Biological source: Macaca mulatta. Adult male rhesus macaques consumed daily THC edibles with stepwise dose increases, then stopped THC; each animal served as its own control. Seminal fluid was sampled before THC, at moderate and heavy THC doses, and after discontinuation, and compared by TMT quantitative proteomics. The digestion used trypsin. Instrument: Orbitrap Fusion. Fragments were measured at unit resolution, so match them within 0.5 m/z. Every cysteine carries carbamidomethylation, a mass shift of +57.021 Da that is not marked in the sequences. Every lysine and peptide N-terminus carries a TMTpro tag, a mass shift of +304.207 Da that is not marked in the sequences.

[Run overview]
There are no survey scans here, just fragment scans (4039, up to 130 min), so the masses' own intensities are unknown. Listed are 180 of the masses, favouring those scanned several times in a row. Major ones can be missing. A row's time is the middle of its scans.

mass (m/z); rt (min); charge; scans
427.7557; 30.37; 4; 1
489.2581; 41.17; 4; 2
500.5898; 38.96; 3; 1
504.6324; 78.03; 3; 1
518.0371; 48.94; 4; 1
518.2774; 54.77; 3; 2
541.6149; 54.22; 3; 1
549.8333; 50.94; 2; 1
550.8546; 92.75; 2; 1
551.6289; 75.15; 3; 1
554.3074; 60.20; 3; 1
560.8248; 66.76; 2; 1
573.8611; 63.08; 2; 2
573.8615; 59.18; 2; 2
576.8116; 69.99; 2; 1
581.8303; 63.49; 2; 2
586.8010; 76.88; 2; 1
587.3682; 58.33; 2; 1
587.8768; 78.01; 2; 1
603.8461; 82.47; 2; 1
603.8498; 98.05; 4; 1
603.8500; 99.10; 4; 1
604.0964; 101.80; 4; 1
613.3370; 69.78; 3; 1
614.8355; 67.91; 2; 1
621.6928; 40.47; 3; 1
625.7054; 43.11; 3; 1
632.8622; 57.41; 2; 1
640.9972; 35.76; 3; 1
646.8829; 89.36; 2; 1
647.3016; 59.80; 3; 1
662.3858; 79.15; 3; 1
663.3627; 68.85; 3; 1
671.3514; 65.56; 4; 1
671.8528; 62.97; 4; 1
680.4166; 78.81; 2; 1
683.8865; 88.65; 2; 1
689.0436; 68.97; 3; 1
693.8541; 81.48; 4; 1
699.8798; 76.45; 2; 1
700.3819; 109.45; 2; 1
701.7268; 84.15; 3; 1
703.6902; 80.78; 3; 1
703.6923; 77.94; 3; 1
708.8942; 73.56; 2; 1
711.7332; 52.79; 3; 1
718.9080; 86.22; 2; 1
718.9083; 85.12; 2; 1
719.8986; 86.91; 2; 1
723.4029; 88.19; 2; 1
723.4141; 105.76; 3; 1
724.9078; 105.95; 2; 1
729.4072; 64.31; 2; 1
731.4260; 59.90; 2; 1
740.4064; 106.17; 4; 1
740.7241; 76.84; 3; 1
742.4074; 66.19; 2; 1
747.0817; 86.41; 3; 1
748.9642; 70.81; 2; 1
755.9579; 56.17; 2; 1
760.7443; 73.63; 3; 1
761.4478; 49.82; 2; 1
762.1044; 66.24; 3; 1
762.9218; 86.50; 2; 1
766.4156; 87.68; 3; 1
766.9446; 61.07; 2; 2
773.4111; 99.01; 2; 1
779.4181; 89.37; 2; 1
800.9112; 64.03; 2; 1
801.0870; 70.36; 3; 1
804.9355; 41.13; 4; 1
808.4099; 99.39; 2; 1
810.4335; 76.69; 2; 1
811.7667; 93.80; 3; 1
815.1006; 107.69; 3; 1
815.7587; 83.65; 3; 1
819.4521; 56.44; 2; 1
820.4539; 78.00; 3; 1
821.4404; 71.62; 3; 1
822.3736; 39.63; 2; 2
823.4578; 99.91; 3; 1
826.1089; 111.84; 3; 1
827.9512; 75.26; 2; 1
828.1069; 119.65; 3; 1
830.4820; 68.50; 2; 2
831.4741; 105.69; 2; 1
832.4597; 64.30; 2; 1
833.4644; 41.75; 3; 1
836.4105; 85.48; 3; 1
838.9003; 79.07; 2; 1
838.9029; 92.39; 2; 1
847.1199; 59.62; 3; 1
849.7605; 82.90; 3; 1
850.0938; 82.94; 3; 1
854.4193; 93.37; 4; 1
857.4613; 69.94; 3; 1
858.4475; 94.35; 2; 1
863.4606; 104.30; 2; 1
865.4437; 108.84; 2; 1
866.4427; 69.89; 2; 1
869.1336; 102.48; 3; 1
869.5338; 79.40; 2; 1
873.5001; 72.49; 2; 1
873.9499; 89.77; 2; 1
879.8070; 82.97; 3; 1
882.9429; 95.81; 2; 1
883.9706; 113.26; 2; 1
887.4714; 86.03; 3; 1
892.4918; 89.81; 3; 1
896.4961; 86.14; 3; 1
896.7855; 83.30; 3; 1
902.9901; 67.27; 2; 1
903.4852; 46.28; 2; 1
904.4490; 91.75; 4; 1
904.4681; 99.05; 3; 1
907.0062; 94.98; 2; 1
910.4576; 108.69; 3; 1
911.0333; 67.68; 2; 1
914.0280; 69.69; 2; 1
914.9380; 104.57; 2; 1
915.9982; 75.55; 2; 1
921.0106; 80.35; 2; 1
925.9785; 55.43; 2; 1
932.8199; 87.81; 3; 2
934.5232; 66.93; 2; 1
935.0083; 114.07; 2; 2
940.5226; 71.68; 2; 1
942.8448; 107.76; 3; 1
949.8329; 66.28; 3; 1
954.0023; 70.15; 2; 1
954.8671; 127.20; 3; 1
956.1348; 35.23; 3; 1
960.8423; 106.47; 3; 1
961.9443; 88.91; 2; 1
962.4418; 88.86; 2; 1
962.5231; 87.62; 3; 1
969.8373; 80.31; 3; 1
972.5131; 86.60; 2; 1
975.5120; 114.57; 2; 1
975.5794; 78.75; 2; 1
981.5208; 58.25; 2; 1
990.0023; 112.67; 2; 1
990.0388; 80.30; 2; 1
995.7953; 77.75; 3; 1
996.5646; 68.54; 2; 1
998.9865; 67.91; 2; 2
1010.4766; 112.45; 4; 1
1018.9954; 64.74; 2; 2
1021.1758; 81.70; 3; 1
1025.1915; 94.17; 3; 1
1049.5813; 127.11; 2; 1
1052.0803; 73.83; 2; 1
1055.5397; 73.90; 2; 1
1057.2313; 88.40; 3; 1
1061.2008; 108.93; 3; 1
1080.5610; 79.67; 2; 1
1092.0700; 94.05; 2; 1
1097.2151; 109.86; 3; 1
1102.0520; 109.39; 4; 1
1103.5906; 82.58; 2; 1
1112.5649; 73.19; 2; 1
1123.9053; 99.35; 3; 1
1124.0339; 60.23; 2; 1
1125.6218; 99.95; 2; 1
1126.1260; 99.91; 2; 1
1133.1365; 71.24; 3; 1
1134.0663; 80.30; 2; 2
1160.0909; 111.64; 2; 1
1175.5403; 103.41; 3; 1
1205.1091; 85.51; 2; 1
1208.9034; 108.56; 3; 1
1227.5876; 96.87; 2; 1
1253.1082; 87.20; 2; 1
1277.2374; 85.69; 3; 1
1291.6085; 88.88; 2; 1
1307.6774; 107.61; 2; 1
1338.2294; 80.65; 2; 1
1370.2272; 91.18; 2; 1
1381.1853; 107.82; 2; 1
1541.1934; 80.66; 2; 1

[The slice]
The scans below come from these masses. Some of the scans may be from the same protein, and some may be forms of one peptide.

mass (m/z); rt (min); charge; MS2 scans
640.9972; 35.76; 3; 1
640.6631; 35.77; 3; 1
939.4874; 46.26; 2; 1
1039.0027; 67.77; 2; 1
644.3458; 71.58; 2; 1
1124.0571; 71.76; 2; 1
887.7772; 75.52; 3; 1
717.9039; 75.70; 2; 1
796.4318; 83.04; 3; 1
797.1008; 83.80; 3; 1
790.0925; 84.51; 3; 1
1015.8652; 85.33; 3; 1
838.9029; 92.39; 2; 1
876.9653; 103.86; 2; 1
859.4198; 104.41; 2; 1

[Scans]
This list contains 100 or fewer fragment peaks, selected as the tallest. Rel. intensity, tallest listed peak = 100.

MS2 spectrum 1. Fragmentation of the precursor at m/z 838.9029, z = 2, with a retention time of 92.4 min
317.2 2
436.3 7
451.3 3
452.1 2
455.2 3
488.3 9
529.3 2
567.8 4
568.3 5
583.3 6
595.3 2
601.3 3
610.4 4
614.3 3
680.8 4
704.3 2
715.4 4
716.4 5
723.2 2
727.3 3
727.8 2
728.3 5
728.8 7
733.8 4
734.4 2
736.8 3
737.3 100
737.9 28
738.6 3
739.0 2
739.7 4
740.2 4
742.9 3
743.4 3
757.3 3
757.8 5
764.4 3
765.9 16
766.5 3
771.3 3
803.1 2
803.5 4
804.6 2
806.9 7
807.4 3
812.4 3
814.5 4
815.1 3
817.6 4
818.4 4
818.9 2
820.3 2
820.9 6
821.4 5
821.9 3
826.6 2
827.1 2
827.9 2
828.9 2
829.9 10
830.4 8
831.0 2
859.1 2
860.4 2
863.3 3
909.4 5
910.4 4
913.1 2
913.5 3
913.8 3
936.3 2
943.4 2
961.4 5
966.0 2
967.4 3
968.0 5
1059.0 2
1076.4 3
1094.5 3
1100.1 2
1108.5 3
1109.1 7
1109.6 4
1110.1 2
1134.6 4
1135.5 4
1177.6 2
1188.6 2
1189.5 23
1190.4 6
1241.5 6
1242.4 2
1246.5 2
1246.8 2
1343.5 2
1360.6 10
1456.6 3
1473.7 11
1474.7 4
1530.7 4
Best candidate: MFGSSM[+15.9949]DLGNLGQ (secure, 98%)
Fragment annotation:
  317.2 y3+ +LGQ
  488.3 y5+ +GN
  601.3 y6+ +L
  716.4 y7+ +D
  863.3 y8+ +M[+15.9949]
  1094.5 y11+ +GSS
  1241.5 y12+ +F
  436.3 b1+ +M
  583.3 b2+ +F
  727.3 b4+ +GS
  814.5 b5+ +S
  961.4 b6+ +M[+15.9949]
  1189.5 b8+ +DL
  1360.6 b10+ +GN
  1473.7 b11+ +L
  1530.7 b12+ +G
  943.4 b6-H2O+
  1343.5 b10-NH3+
  1456.6 b11-NH3+
  829.9 precursor-H2O++
  1190.4 b8+ iso1
  1242.4 y12+ iso1
  1474.7 b11+ iso1

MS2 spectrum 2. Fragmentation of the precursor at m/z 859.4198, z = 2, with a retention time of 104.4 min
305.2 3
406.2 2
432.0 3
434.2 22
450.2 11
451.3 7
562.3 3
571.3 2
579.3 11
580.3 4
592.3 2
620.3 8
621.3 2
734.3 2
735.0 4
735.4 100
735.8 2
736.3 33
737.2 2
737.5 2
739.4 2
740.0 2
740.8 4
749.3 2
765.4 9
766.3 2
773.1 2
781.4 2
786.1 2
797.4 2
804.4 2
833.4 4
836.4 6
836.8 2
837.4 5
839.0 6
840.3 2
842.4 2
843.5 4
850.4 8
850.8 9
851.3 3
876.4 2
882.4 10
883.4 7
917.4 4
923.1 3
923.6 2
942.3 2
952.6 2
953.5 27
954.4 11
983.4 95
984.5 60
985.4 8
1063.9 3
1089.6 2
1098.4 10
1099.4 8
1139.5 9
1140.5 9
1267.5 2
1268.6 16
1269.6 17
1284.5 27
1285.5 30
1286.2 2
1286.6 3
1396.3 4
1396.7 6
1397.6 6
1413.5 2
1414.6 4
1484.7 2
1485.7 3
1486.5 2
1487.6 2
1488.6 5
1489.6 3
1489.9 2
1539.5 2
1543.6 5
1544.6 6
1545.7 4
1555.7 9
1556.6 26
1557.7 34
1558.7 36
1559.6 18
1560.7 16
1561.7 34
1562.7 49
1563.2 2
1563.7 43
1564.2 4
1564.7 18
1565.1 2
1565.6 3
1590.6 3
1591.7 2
Best candidate: EWDFAWEQFR (secure, 99%)
Fragment annotation:
  450.2 y3+ +QFR
  579.3 y4+ +E
  765.4 y5+ +W
  836.4 y6+ +A
  983.4 y7+ +F
  1098.4 y8+ +D
  1284.5 y9+ +W
  434.2 b1+ +E
  620.3 b2+ +W
  735.4 b3+ +D
  882.4 b4+ +F
  953.5 b5+ +A
  1139.5 b6+ +W
  1268.6 b7+ +E
  1396.7 b8+ +Q
  1543.6 b9+ +F
  305.2 y2-NH3+
  562.3 y4-NH3+
  1267.5 y9-NH3+
  406.2 a1+
  592.3 a2+
  850.4 precursor-H2O++
  580.3 y4+ iso1
  621.3 b2+ iso1
  766.3 y5+ iso1
  883.4 b4+ iso1
  954.4 b5+ iso1
  984.5 y7+ iso1
  1099.4 y8+ iso1
  1397.6 b8+ iso1

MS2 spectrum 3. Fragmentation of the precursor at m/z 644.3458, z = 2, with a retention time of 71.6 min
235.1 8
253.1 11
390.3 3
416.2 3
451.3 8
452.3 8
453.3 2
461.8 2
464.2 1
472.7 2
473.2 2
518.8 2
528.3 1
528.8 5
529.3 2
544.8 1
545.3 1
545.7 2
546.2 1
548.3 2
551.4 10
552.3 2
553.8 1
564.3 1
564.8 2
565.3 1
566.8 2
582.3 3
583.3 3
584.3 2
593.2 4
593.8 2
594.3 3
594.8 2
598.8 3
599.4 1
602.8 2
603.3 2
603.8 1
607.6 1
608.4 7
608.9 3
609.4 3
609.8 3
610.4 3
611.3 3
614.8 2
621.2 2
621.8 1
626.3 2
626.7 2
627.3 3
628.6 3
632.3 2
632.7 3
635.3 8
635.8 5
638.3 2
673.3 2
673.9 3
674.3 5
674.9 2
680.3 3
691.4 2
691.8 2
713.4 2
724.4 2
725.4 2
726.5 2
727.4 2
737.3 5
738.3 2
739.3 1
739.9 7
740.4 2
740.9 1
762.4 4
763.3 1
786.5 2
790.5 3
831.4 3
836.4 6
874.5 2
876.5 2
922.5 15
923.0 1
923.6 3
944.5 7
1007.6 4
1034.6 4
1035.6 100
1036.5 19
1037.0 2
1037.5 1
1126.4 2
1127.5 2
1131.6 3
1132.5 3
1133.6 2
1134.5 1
Best candidate: FVGPGCLPH (secure, 99%)
Fragment annotation:
  253.1 y2+ +PH
  680.3 y6+
  737.3 y7+ +G
  836.4 y8+ +V
  452.3 b1+ +F
  551.4 b2+ +V
  608.4 b3+ +G
  762.4 b5+ +PG
  922.5 b6+ +C
  1035.6 b7+ +L
  1132.5 b8+ +P
  235.1 y2-H2O+
  1007.6 a7+
  635.3 precursor-H2O++
  453.3 b1+ iso1
  552.3 b2+ iso1
  738.3 y7+ iso1
  763.3 b5+ iso1
  1036.5 b7+ iso1
  1133.6 b8+ iso1

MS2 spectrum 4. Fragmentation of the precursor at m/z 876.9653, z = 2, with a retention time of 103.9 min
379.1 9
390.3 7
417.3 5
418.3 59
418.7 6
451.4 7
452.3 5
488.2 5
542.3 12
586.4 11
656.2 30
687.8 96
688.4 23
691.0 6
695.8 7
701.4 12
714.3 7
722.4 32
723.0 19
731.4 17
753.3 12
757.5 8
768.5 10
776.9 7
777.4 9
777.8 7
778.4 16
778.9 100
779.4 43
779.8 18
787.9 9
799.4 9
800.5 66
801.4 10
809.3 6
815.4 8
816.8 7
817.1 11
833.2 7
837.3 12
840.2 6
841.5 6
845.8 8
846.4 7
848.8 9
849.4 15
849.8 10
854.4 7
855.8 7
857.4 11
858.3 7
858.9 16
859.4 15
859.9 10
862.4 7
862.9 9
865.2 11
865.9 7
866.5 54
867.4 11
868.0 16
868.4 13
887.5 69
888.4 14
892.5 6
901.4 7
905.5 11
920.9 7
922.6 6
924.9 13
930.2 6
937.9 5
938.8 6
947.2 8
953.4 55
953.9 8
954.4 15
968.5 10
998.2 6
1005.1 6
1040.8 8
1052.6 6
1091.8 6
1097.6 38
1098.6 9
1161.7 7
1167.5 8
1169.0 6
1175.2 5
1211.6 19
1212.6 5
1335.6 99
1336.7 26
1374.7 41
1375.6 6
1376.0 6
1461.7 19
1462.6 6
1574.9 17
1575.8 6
Best candidate: LPADVSPINYSLC (secure, 99%)
Fragment annotation:
  379.1 y3+ +SLC
  542.3 y4+ +Y
  656.2 y5+ +N
  866.5 y7+ +PI
  953.4 y8+ +S
  1167.5 y10+ +DV
  1335.6 y12+ +PA
  418.3 b1+ +L
  586.4 b3+ +PA
  701.4 b4+ +D
  800.5 b5+ +V
  887.5 b6+ +S
  1097.6 b8+ +PI
  1211.6 b9+ +N
  1374.7 b10+ +Y
  1461.7 b11+ +S
  1574.9 b12+ +L
  849.4 y7-NH3+
  390.3 a1+
  868.0 precursor-H2O++
  801.4 b5+ iso1
  867.4 y7+ iso1
  888.4 b6+ iso1
  1098.6 b8+ iso1
  1212.6 b9+ iso1
  1336.7 y12+ iso1
  1375.6 b10+ iso1
  1462.6 b11+ iso1
  1575.8 b12+ iso1

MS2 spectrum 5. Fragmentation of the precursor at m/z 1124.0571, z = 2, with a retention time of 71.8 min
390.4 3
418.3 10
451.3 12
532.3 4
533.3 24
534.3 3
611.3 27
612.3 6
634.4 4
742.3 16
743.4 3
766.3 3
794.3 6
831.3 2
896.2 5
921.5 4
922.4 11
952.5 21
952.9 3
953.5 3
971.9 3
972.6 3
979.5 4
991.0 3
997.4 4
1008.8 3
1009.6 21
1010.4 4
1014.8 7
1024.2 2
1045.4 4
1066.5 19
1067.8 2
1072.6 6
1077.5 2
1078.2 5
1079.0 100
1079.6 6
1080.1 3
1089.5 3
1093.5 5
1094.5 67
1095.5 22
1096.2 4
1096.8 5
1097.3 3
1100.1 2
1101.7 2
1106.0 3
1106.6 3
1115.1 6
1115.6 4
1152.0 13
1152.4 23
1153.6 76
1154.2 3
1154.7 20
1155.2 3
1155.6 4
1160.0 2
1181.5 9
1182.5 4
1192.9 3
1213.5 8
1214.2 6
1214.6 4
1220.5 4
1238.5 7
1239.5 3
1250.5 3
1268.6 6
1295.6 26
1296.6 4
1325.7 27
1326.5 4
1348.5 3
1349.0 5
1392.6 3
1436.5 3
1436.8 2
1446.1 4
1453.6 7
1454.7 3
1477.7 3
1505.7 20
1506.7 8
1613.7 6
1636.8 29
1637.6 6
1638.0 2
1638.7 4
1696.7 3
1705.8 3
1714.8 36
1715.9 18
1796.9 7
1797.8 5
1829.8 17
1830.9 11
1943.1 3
Best candidate: IDTCQGDSGGPLMCK (secure, 99%)
Fragment annotation:
  451.3 y1+ +K
  611.3 y2+ +C
  742.3 y3+ +M
  952.5 y5+ +PL
  1009.6 y6+ +G
  1066.5 y7+ +G
  1153.6 y8+ +S
  1268.6 y9+ +D
  1325.7 y10+ +G
  1453.6 y11+ +Q
  1613.7 y12+ +C
  1714.8 y13+ +T
  1829.8 y14+ +D
  418.3 b1+ +I
  533.3 b2+ +D
  634.4 b3+ +T
  794.3 b4+ +C
  922.4 b5+ +Q
  979.5 b6+ +G
  1094.5 b7+ +D
  1181.5 b8+ +S
  1238.5 b9+ +G
  1295.6 b10+ +G
  1392.6 b11+ +P
  1505.7 b12+ +L
  1636.8 b13+ +M
  1796.9 b14+ +C
  1250.5 y9-H2O+
  1696.7 y13-H2O+
  1077.5 b7-NH3+
  1220.5 b9-H2O+
  390.4 a1+
  766.3 a4+
  1477.7 a12+
  1115.1 precursor-H2O++
  534.3 b2+ iso1
  612.3 y2+ iso1
  743.4 y3+ iso1
  1010.4 y6+ iso1
  1095.5 b7+ iso1
  1182.5 b8+ iso1
  1239.5 b9+ iso1
  1296.6 b10+ iso1
  1454.7 y11+ iso1
  1506.7 b12+ iso1
  1637.6 b13+ iso1
  1715.9 y13+ iso1
  1797.8 b14+ iso1
  1830.9 y14+ iso1

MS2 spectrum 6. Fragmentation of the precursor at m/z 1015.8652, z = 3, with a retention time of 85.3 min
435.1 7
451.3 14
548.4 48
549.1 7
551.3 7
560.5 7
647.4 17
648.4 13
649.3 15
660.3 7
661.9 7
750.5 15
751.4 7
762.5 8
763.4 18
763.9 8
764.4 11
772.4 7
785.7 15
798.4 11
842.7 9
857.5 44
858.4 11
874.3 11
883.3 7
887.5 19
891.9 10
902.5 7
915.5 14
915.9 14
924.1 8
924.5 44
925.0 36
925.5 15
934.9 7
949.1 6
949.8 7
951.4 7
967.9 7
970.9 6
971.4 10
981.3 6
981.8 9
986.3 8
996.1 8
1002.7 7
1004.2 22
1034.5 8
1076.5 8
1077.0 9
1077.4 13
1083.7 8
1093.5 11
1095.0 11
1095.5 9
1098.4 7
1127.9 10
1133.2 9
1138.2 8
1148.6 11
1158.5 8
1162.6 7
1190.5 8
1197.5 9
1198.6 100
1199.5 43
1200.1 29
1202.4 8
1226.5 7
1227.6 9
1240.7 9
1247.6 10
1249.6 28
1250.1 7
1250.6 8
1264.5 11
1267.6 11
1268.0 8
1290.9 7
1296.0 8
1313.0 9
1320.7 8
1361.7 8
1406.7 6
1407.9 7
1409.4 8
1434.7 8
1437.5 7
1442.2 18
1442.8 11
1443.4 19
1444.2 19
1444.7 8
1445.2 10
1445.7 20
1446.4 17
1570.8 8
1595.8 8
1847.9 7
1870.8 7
Best candidate: GPSTPLPEDPNWSVTEFHTTPK (secure, 99%)
Fragment annotation:
  451.3 y1+ +K
  548.4 y2+ +P
  649.3 y3+ +T
  750.5 y4+ +T
  887.5 y5+ +H
  1034.5 y6+ +F
  1264.5 y8+ +TE
  1847.9 y13+
  924.5 y13++
  1095.0 y16++ +PED
  1200.1 y18++ +PL
  647.4 b4+
  857.5 b6+ +PL
  1083.7 b8+ +PE
  1198.6 b9+ +D
  1595.8 b12+ +PNW
  798.4 b12++
  891.9 b14++ +SV
  1148.6 b18++
  1249.6 b20++ +TT
  1247.6 y8-NH3+
  915.5 y13-H2O++
  1240.7 b20-H2O++
  751.4 y4+ iso1
  858.4 b6+ iso1
  1199.5 b9+ iso1

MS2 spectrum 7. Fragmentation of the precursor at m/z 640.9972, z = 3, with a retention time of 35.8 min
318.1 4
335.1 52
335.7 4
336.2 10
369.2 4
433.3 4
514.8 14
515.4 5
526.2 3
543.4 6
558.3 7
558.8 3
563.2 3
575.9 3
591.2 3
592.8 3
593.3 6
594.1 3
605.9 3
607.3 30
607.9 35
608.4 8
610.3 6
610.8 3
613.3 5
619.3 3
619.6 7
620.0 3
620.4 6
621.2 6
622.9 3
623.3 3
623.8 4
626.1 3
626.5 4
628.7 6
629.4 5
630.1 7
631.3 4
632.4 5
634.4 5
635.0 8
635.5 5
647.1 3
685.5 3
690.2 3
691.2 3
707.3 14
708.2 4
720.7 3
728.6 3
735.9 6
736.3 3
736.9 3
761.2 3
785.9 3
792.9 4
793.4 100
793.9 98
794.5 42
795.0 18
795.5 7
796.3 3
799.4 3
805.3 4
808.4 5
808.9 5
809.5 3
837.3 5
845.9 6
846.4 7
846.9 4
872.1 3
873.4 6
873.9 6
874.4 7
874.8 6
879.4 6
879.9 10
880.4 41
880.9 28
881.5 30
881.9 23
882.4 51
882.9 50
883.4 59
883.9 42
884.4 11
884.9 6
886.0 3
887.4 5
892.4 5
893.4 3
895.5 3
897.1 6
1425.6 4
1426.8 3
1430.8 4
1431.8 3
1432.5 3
Best candidate: KQYGQPCDCR with an M+1 precursor (secure, 99%)
Fragment annotation:
  335.1 y2+ +CR
  610.3 y4+ +CD
  707.3 y5+ +P
  892.4 y7+ +GQ
  514.8 b3++ +KQY
  607.3 b5++ +GQ
  793.4 b8++ +PCD
  635.0 precursor-H2O+++
  708.2 y5+ iso1
  893.4 y7+ iso1

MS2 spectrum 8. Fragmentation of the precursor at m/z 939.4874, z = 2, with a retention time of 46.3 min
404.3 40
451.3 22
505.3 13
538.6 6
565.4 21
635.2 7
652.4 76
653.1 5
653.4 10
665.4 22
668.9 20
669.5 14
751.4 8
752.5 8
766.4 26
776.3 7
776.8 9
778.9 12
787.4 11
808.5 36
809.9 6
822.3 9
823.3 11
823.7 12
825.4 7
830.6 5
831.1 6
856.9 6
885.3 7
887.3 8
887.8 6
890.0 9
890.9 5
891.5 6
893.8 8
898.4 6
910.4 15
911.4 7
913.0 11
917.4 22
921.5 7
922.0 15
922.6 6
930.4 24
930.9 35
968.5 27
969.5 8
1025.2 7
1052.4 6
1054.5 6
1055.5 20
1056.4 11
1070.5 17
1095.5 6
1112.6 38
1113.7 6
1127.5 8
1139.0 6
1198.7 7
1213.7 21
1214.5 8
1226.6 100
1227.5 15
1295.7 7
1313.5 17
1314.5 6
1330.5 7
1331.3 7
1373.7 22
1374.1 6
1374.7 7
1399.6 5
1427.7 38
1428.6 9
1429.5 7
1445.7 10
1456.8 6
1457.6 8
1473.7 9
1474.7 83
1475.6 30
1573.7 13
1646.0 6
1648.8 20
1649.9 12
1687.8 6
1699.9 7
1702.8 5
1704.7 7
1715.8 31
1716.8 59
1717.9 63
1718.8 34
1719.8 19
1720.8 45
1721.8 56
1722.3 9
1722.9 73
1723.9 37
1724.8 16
Best candidate: VTCTGSCGVSNK (secure, 99%)
Fragment annotation:
  451.3 y1+ +K
  565.4 y2+ +N
  652.4 y3+ +S
  751.4 y4+ +V
  808.5 y5+ +G
  968.5 y6+ +C
  1055.5 y7+ +S
  1112.6 y8+ +G
  1213.7 y9+ +T
  1373.7 y10+ +C
  1474.7 y11+ +T
  404.3 b1+ +V
  505.3 b2+ +T
  665.4 b3+ +C
  766.4 b4+ +T
  910.4 b6+ +GS
  1070.5 b7+ +C
  1127.5 b8+ +G
  1226.6 b9+ +V
  1313.5 b10+ +S
  1427.7 b11+ +N
  1095.5 y8-NH3+
  1456.8 y11-H2O+
  1457.6 y11-NH3+
  1052.4 b7-H2O+
  1295.7 b10-H2O+
  1198.7 a9+
  930.9 precursor-H2O++
  911.4 b6+ iso1
  969.5 y6+ iso1
  1056.4 y7+ iso1
  1113.7 y8+ iso1
  1214.5 y9+ iso1
  1227.5 b9+ iso1
  1314.5 b10+ iso1
  1428.6 b11+ iso1
  1475.6 y11+ iso1

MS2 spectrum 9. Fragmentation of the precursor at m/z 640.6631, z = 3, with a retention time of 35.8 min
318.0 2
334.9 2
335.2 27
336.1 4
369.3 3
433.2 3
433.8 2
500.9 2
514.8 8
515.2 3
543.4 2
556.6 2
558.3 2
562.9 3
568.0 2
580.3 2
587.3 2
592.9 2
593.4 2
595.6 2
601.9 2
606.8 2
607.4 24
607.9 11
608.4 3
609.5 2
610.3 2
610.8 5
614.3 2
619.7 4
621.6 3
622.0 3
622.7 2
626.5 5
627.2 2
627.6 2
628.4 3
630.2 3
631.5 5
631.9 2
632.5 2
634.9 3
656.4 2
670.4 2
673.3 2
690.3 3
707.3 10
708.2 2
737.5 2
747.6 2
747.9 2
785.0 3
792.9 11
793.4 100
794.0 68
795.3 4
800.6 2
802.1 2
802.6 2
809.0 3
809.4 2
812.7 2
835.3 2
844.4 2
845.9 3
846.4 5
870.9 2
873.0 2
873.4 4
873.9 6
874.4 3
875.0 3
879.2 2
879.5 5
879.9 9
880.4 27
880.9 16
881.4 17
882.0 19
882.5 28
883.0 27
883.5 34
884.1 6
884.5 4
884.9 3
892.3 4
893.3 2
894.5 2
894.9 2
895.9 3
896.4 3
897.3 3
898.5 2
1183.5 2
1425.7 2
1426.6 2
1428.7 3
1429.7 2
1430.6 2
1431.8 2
Best candidate: KQYGQPCDCR (secure, 99%)
Fragment annotation:
  335.2 y2+ +CR
  707.3 y5+ +PCD
  892.3 y7+ +GQ
  1183.5 y9+ +QY
  737.5 b1+ +K
  607.4 b5++
  793.4 b8++ +PCD
  873.4 b9++ +C
  708.2 y5+ iso1
  893.3 y7+ iso1

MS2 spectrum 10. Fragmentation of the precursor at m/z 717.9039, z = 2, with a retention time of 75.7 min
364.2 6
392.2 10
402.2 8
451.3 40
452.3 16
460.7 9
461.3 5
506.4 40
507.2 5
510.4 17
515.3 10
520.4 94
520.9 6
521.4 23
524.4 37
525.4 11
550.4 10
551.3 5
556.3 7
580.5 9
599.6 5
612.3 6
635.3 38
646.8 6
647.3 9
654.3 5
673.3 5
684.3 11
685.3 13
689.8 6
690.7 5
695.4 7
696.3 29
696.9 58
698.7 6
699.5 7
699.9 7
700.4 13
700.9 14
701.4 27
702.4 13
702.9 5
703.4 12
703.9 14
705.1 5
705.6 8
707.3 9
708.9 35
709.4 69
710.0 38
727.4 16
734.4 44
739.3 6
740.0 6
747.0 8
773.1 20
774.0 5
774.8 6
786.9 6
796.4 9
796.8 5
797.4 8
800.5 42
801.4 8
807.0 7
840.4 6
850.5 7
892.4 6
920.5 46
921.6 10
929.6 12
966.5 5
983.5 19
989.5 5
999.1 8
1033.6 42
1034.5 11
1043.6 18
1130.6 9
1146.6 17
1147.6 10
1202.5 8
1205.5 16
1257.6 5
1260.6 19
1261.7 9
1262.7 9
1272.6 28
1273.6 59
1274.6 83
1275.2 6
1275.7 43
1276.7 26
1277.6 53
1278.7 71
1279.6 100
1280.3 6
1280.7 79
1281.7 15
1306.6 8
Best candidate: SNEVWILNR (secure, 99%)
Fragment annotation:
  402.2 y3+ +LNR
  515.3 y4+ +I
  701.4 y5+ +W
  800.5 y6+ +V
  929.6 y7+ +E
  1043.6 y8+ +N
  392.2 b1+ +S
  506.4 b2+ +N
  635.3 b3+ +E
  734.4 b4+ +V
  920.5 b5+ +W
  1033.6 b6+ +I
  1146.6 b7+ +L
  1260.6 b8+ +N
  364.2 a1+
  709.4 precursor-H2O++
  702.4 y5+ iso1
  801.4 y6+ iso1
  921.6 b5+ iso1
  1034.5 b6+ iso1
  1147.6 b7+ iso1
  1261.7 b8+ iso1

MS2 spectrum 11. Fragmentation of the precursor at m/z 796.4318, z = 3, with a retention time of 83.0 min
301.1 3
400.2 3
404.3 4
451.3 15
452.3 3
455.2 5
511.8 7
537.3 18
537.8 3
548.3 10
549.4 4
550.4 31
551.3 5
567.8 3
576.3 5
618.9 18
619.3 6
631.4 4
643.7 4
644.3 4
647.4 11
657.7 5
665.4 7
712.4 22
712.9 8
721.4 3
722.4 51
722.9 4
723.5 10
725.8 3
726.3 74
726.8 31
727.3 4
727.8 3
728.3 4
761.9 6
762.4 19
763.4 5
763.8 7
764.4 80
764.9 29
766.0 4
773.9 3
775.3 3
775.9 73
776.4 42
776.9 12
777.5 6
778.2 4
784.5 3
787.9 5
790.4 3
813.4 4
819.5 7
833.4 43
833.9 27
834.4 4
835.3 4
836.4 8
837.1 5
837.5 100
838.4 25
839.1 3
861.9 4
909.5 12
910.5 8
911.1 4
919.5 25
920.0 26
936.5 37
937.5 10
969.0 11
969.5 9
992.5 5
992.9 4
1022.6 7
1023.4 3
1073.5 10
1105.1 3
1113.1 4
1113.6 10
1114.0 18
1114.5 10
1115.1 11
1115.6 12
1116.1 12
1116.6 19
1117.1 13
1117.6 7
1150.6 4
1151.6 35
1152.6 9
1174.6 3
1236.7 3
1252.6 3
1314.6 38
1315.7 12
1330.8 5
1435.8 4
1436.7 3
Best candidate: VTQEFLEYHVN[+0.9840]GDVK (secure, 99%)
Fragment annotation:
  451.3 y1+ +K
  550.4 y2+ +V
  665.4 y3+ +D
  722.4 y4+ +G
  837.5 y5+ +N[+0.9840]
  936.5 y6+ +V
  1073.5 y7+ +H
  537.3 y7++
  1236.7 y8+ +Y
  618.9 y8++
  813.4 y11++ +FLE
  992.5 y14++ +TQE
  404.3 b1+ +V
  762.4 b4+ +TQE
  909.5 b5+ +F
  1022.6 b6+ +L
  1151.6 b7+ +E
  576.3 b7++
  1314.6 b8+ +Y
  726.3 b9++ +H
  775.9 b10++ +V
  833.4 b11++ +N[+0.9840]
  969.0 b14++ +GDV
  647.4 y3-H2O+
  819.5 y5-H2O+
  919.5 b13++ or y6-NH3+
  452.3 y1+ iso1
  551.3 y2+ iso1
  763.4 b4+ iso1
  838.4 y5+ iso1
  937.5 y6+ iso1
  1023.4 b6+ iso1
  1152.6 b7+ iso1
  1315.7 b8+ iso1

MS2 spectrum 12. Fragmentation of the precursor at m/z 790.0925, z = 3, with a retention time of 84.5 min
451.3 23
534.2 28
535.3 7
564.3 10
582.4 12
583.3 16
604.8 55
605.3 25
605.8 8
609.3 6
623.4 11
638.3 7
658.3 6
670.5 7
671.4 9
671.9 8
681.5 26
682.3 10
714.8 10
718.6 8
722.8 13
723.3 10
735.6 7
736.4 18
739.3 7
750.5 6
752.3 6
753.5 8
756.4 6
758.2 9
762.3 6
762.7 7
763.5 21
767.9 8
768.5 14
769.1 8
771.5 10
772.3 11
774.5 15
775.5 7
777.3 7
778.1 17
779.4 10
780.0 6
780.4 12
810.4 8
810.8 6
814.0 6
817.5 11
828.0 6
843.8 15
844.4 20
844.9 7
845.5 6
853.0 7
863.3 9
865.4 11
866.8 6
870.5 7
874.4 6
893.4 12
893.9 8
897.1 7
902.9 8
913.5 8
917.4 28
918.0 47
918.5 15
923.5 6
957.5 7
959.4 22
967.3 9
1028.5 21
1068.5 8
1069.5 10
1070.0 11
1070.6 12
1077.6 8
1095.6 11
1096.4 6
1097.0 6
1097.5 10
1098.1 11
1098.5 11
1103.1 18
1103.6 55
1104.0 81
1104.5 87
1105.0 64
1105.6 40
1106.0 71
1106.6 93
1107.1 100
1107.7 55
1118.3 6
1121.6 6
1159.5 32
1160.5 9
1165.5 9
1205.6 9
Best candidate: GGDFLYSDREIEVMK with an M+1 precursor (probable, 85%)
Fragment annotation:
  451.3 y1+ +K
  582.4 y2+ +M
  681.5 y3+ +V
  810.4 y4+ +E
  923.5 y5+ +I
  604.8 y7++ +RE
  917.4 y12++
  534.2 b3+ +GGD
  957.5 b6+ +FLY
  1159.5 b8+ +SD
  658.3 b9++ +R
  722.8 b10++ +E
  779.4 b11++ +I
  893.4 b13++ +EV
  564.3 y2-H2O+
  843.8 b12++ or y11++
  535.3 b3+ iso1
  682.3 y3+ iso1
  1160.5 b8+ iso1

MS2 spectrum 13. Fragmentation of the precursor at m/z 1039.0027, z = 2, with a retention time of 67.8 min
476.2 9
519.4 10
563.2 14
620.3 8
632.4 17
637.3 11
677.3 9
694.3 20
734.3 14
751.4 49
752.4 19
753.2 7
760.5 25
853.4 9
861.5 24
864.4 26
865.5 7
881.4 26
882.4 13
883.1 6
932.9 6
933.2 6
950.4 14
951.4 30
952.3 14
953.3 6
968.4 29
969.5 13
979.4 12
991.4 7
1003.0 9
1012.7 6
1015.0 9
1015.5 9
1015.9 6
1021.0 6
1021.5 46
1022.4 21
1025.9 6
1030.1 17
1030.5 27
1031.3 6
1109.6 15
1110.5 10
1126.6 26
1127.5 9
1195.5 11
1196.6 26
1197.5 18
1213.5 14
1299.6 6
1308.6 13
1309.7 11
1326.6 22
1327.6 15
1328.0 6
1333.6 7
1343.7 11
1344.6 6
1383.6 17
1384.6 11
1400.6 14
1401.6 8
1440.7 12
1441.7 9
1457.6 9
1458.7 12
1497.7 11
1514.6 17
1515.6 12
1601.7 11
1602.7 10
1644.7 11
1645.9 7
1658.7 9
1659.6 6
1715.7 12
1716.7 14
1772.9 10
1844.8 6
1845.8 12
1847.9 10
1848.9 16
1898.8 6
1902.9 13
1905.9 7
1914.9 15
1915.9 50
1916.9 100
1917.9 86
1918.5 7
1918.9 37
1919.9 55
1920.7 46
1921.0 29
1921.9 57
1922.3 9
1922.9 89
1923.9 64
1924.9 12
Best candidate: GGGSGGGFSASSLGGGFGGGSR (secure, 99%)
Fragment annotation:
  637.3 y7+
  694.3 y8+ +G
  751.4 y9+ +G
  864.4 y10+ +L
  951.4 y11+ +S
  1109.6 y13+ +AS
  1196.6 y14+ +S
  1343.7 y15+ +F
  1400.6 y16+ +G
  1457.6 y17+ +G
  1514.6 y18+ +G
  1601.7 y19+ +S
  1658.7 y20+ +G
  1715.7 y21+ +G
  476.2 b3+ +GGG
  563.2 b4+ +S
  620.3 b5+ +G
  734.3 b7+ +GG
  881.4 b8+ +F
  968.4 b9+ +S
  1126.6 b11+ +AS
  1213.5 b12+ +S
  1383.6 b14+ +LG
  1440.7 b15+ +G
  1497.7 b16+ +G
  1644.7 b17+ +F
  1902.9 b21+
  950.4 b9-H2O+
  1021.5 b10-H2O+
  1195.5 b12-H2O+
  1308.6 b13-H2O+
  853.4 a8+
  677.3 b6+ or y8-NH3+
  1326.6 b13+ or y15-NH3+
  1030.1 precursor-H2O++
  752.4 y9+ iso1
  865.5 y10+ iso1
  882.4 b8+ iso1
  952.3 y11+ iso1
  969.5 b9+ iso1
  1022.4 b10-H2O+ iso1
  1110.5 y13+ iso1
  1127.5 b11+ iso1
  1197.5 y14+ iso1
  1309.7 b13-H2O+ iso1
  1344.6 y15+ iso1
  1384.6 b14+ iso1
  1401.6 y16+ iso1
  1441.7 b15+ iso1
  1515.6 y18+ iso1
  1602.7 y19+ iso1
  1645.9 b17+ iso1
  1659.6 y20+ iso1
  1716.7 y21+ iso1

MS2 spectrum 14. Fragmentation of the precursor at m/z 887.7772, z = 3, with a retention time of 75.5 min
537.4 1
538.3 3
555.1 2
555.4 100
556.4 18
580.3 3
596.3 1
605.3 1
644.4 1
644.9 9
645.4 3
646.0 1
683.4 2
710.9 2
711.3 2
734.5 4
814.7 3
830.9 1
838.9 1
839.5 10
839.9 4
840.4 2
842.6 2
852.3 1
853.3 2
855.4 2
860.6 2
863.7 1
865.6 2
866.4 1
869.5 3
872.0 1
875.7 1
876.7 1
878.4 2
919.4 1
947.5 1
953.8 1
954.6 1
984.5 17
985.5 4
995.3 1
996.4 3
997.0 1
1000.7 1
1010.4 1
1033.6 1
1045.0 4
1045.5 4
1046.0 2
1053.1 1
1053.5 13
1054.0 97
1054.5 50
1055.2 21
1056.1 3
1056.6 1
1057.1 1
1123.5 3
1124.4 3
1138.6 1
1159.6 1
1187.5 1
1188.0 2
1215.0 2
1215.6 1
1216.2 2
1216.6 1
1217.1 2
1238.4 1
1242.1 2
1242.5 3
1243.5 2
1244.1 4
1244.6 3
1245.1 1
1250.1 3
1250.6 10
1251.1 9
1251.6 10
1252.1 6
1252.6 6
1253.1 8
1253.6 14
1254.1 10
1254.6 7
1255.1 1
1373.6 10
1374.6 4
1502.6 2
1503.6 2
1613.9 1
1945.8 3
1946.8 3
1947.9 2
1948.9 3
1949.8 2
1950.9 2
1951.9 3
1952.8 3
Best candidate: GSFSWDNCDEGKDPAVIR (secure, 99%)
Fragment annotation:
  555.4 y5+
  580.3 y8++ +GKD
  644.9 y9++ +E
  839.5 y12++ +NCD
  869.5 b5+
  984.5 b6+ +D
  1373.6 b9+ +NCD
  1502.6 b10+ +E
  996.4 b12++ +GK
  1054.0 b13++ +D
  1244.1 b17++
  538.3 y5-NH3+
  1045.0 b13-H2O++
  556.4 y5+ iso1
  985.5 b6+ iso1
  1374.6 b9+ iso1
  1503.6 b10+ iso1

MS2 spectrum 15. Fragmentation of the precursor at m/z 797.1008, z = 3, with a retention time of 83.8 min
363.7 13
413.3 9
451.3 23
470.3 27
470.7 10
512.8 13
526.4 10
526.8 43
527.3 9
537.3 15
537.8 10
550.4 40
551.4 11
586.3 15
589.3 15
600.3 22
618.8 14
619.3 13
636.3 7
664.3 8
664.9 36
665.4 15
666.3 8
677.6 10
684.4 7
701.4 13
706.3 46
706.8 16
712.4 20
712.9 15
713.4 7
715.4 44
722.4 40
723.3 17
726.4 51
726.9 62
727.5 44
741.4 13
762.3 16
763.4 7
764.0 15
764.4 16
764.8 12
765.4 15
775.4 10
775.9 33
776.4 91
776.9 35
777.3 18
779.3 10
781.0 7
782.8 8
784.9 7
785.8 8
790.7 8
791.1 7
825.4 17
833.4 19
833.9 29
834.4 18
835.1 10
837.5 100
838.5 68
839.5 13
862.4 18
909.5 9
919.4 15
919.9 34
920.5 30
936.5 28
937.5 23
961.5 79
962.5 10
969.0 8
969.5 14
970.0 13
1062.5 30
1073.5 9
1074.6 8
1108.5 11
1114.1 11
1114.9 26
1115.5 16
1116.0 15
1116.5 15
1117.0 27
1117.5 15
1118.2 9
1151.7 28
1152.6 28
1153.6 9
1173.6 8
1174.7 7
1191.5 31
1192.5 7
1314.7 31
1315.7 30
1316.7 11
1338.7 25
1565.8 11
Best candidate: VTQEFLEYHVN[+0.9840]GDVK with an M+2 precursor (favoured, 70%)
Fragment annotation:
  451.3 y1+ +K
  550.4 y2+ +V
  665.4 y3+ +D
  722.4 y4+ +G
  837.5 y5+ +N[+0.9840]
  936.5 y6+ +V
  1073.5 y7+ +H
  537.3 y7++
  618.8 y8++ +Y
  909.5 b5+
  1151.7 b7+ +LE
  1314.7 b8+ +Y
  726.9 b9++ +H
  776.4 b10++ +V
  833.9 b11++ +N[+0.9840]
  919.9 b13++ +GD
  969.5 b14++ +V
  790.7 precursor-H2O+++
  551.4 y2+ iso1
  666.3 y3+ iso1
  723.3 y4+ iso1
  838.5 y5+ iso1
  1074.6 y7+ iso1
  1315.7 b8+ iso1

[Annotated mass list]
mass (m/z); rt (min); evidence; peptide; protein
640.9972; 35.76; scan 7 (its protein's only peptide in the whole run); KQYGQPCDCR with an M+1 precursor; Uncharacterized protein (A0A5F7ZX84) (rests on one peptide)
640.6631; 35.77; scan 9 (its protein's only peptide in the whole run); KQYGQPCDCR; Uncharacterized protein (A0A5F7ZX84) (rests on one peptide)
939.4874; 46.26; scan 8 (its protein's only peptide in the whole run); VTCTGSCGVSNK; ARRDC1 (rests on one peptide)
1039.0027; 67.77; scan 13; GGGSGGGFSASSLGGGFGGGSR; KRT9 of Homo sapiens (or a close relative), a contaminant
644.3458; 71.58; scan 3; FVGPGCLPH; ACR
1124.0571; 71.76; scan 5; IDTCQGDSGGPLMCK; ACR
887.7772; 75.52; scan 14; GSFSWDNCDEGKDPAVIR; GM2A
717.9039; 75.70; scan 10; SNEVWILNR; ANPEP
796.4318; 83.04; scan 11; VTQEFLEYHVN[+0.9840]GDVK; MAN2B2
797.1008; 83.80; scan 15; VTQEFLEYHVN[+0.9840]GDVK with an M+2 precursor (uncertain); MAN2B2, if the peptide is right
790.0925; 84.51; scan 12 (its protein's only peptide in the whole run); GGDFLYSDREIEVMK with an M+1 precursor; CUTC (rests on one peptide)
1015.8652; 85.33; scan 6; GPSTPLPEDPNWSVTEFHTTPK; ANPEP
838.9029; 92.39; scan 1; MFGSSM[+15.9949]DLGNLGQ; PRKAR2A
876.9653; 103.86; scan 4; LPADVSPINYSLC; NPEPPS
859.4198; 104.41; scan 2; EWDFAWEQFR; ANPEP

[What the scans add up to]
- Scans 2, 6 and 10: 3 peptides of Aminopeptidase (ANPEP, F6VKN1). These scans cover residues 254-275, 807-816 and 834-842 of its 966 residues.
- Scans 3 and 5: 2 peptides of Acrosin (ACR, F7G426). These scans cover residues 157-165 and 233-247 of its 419 residues.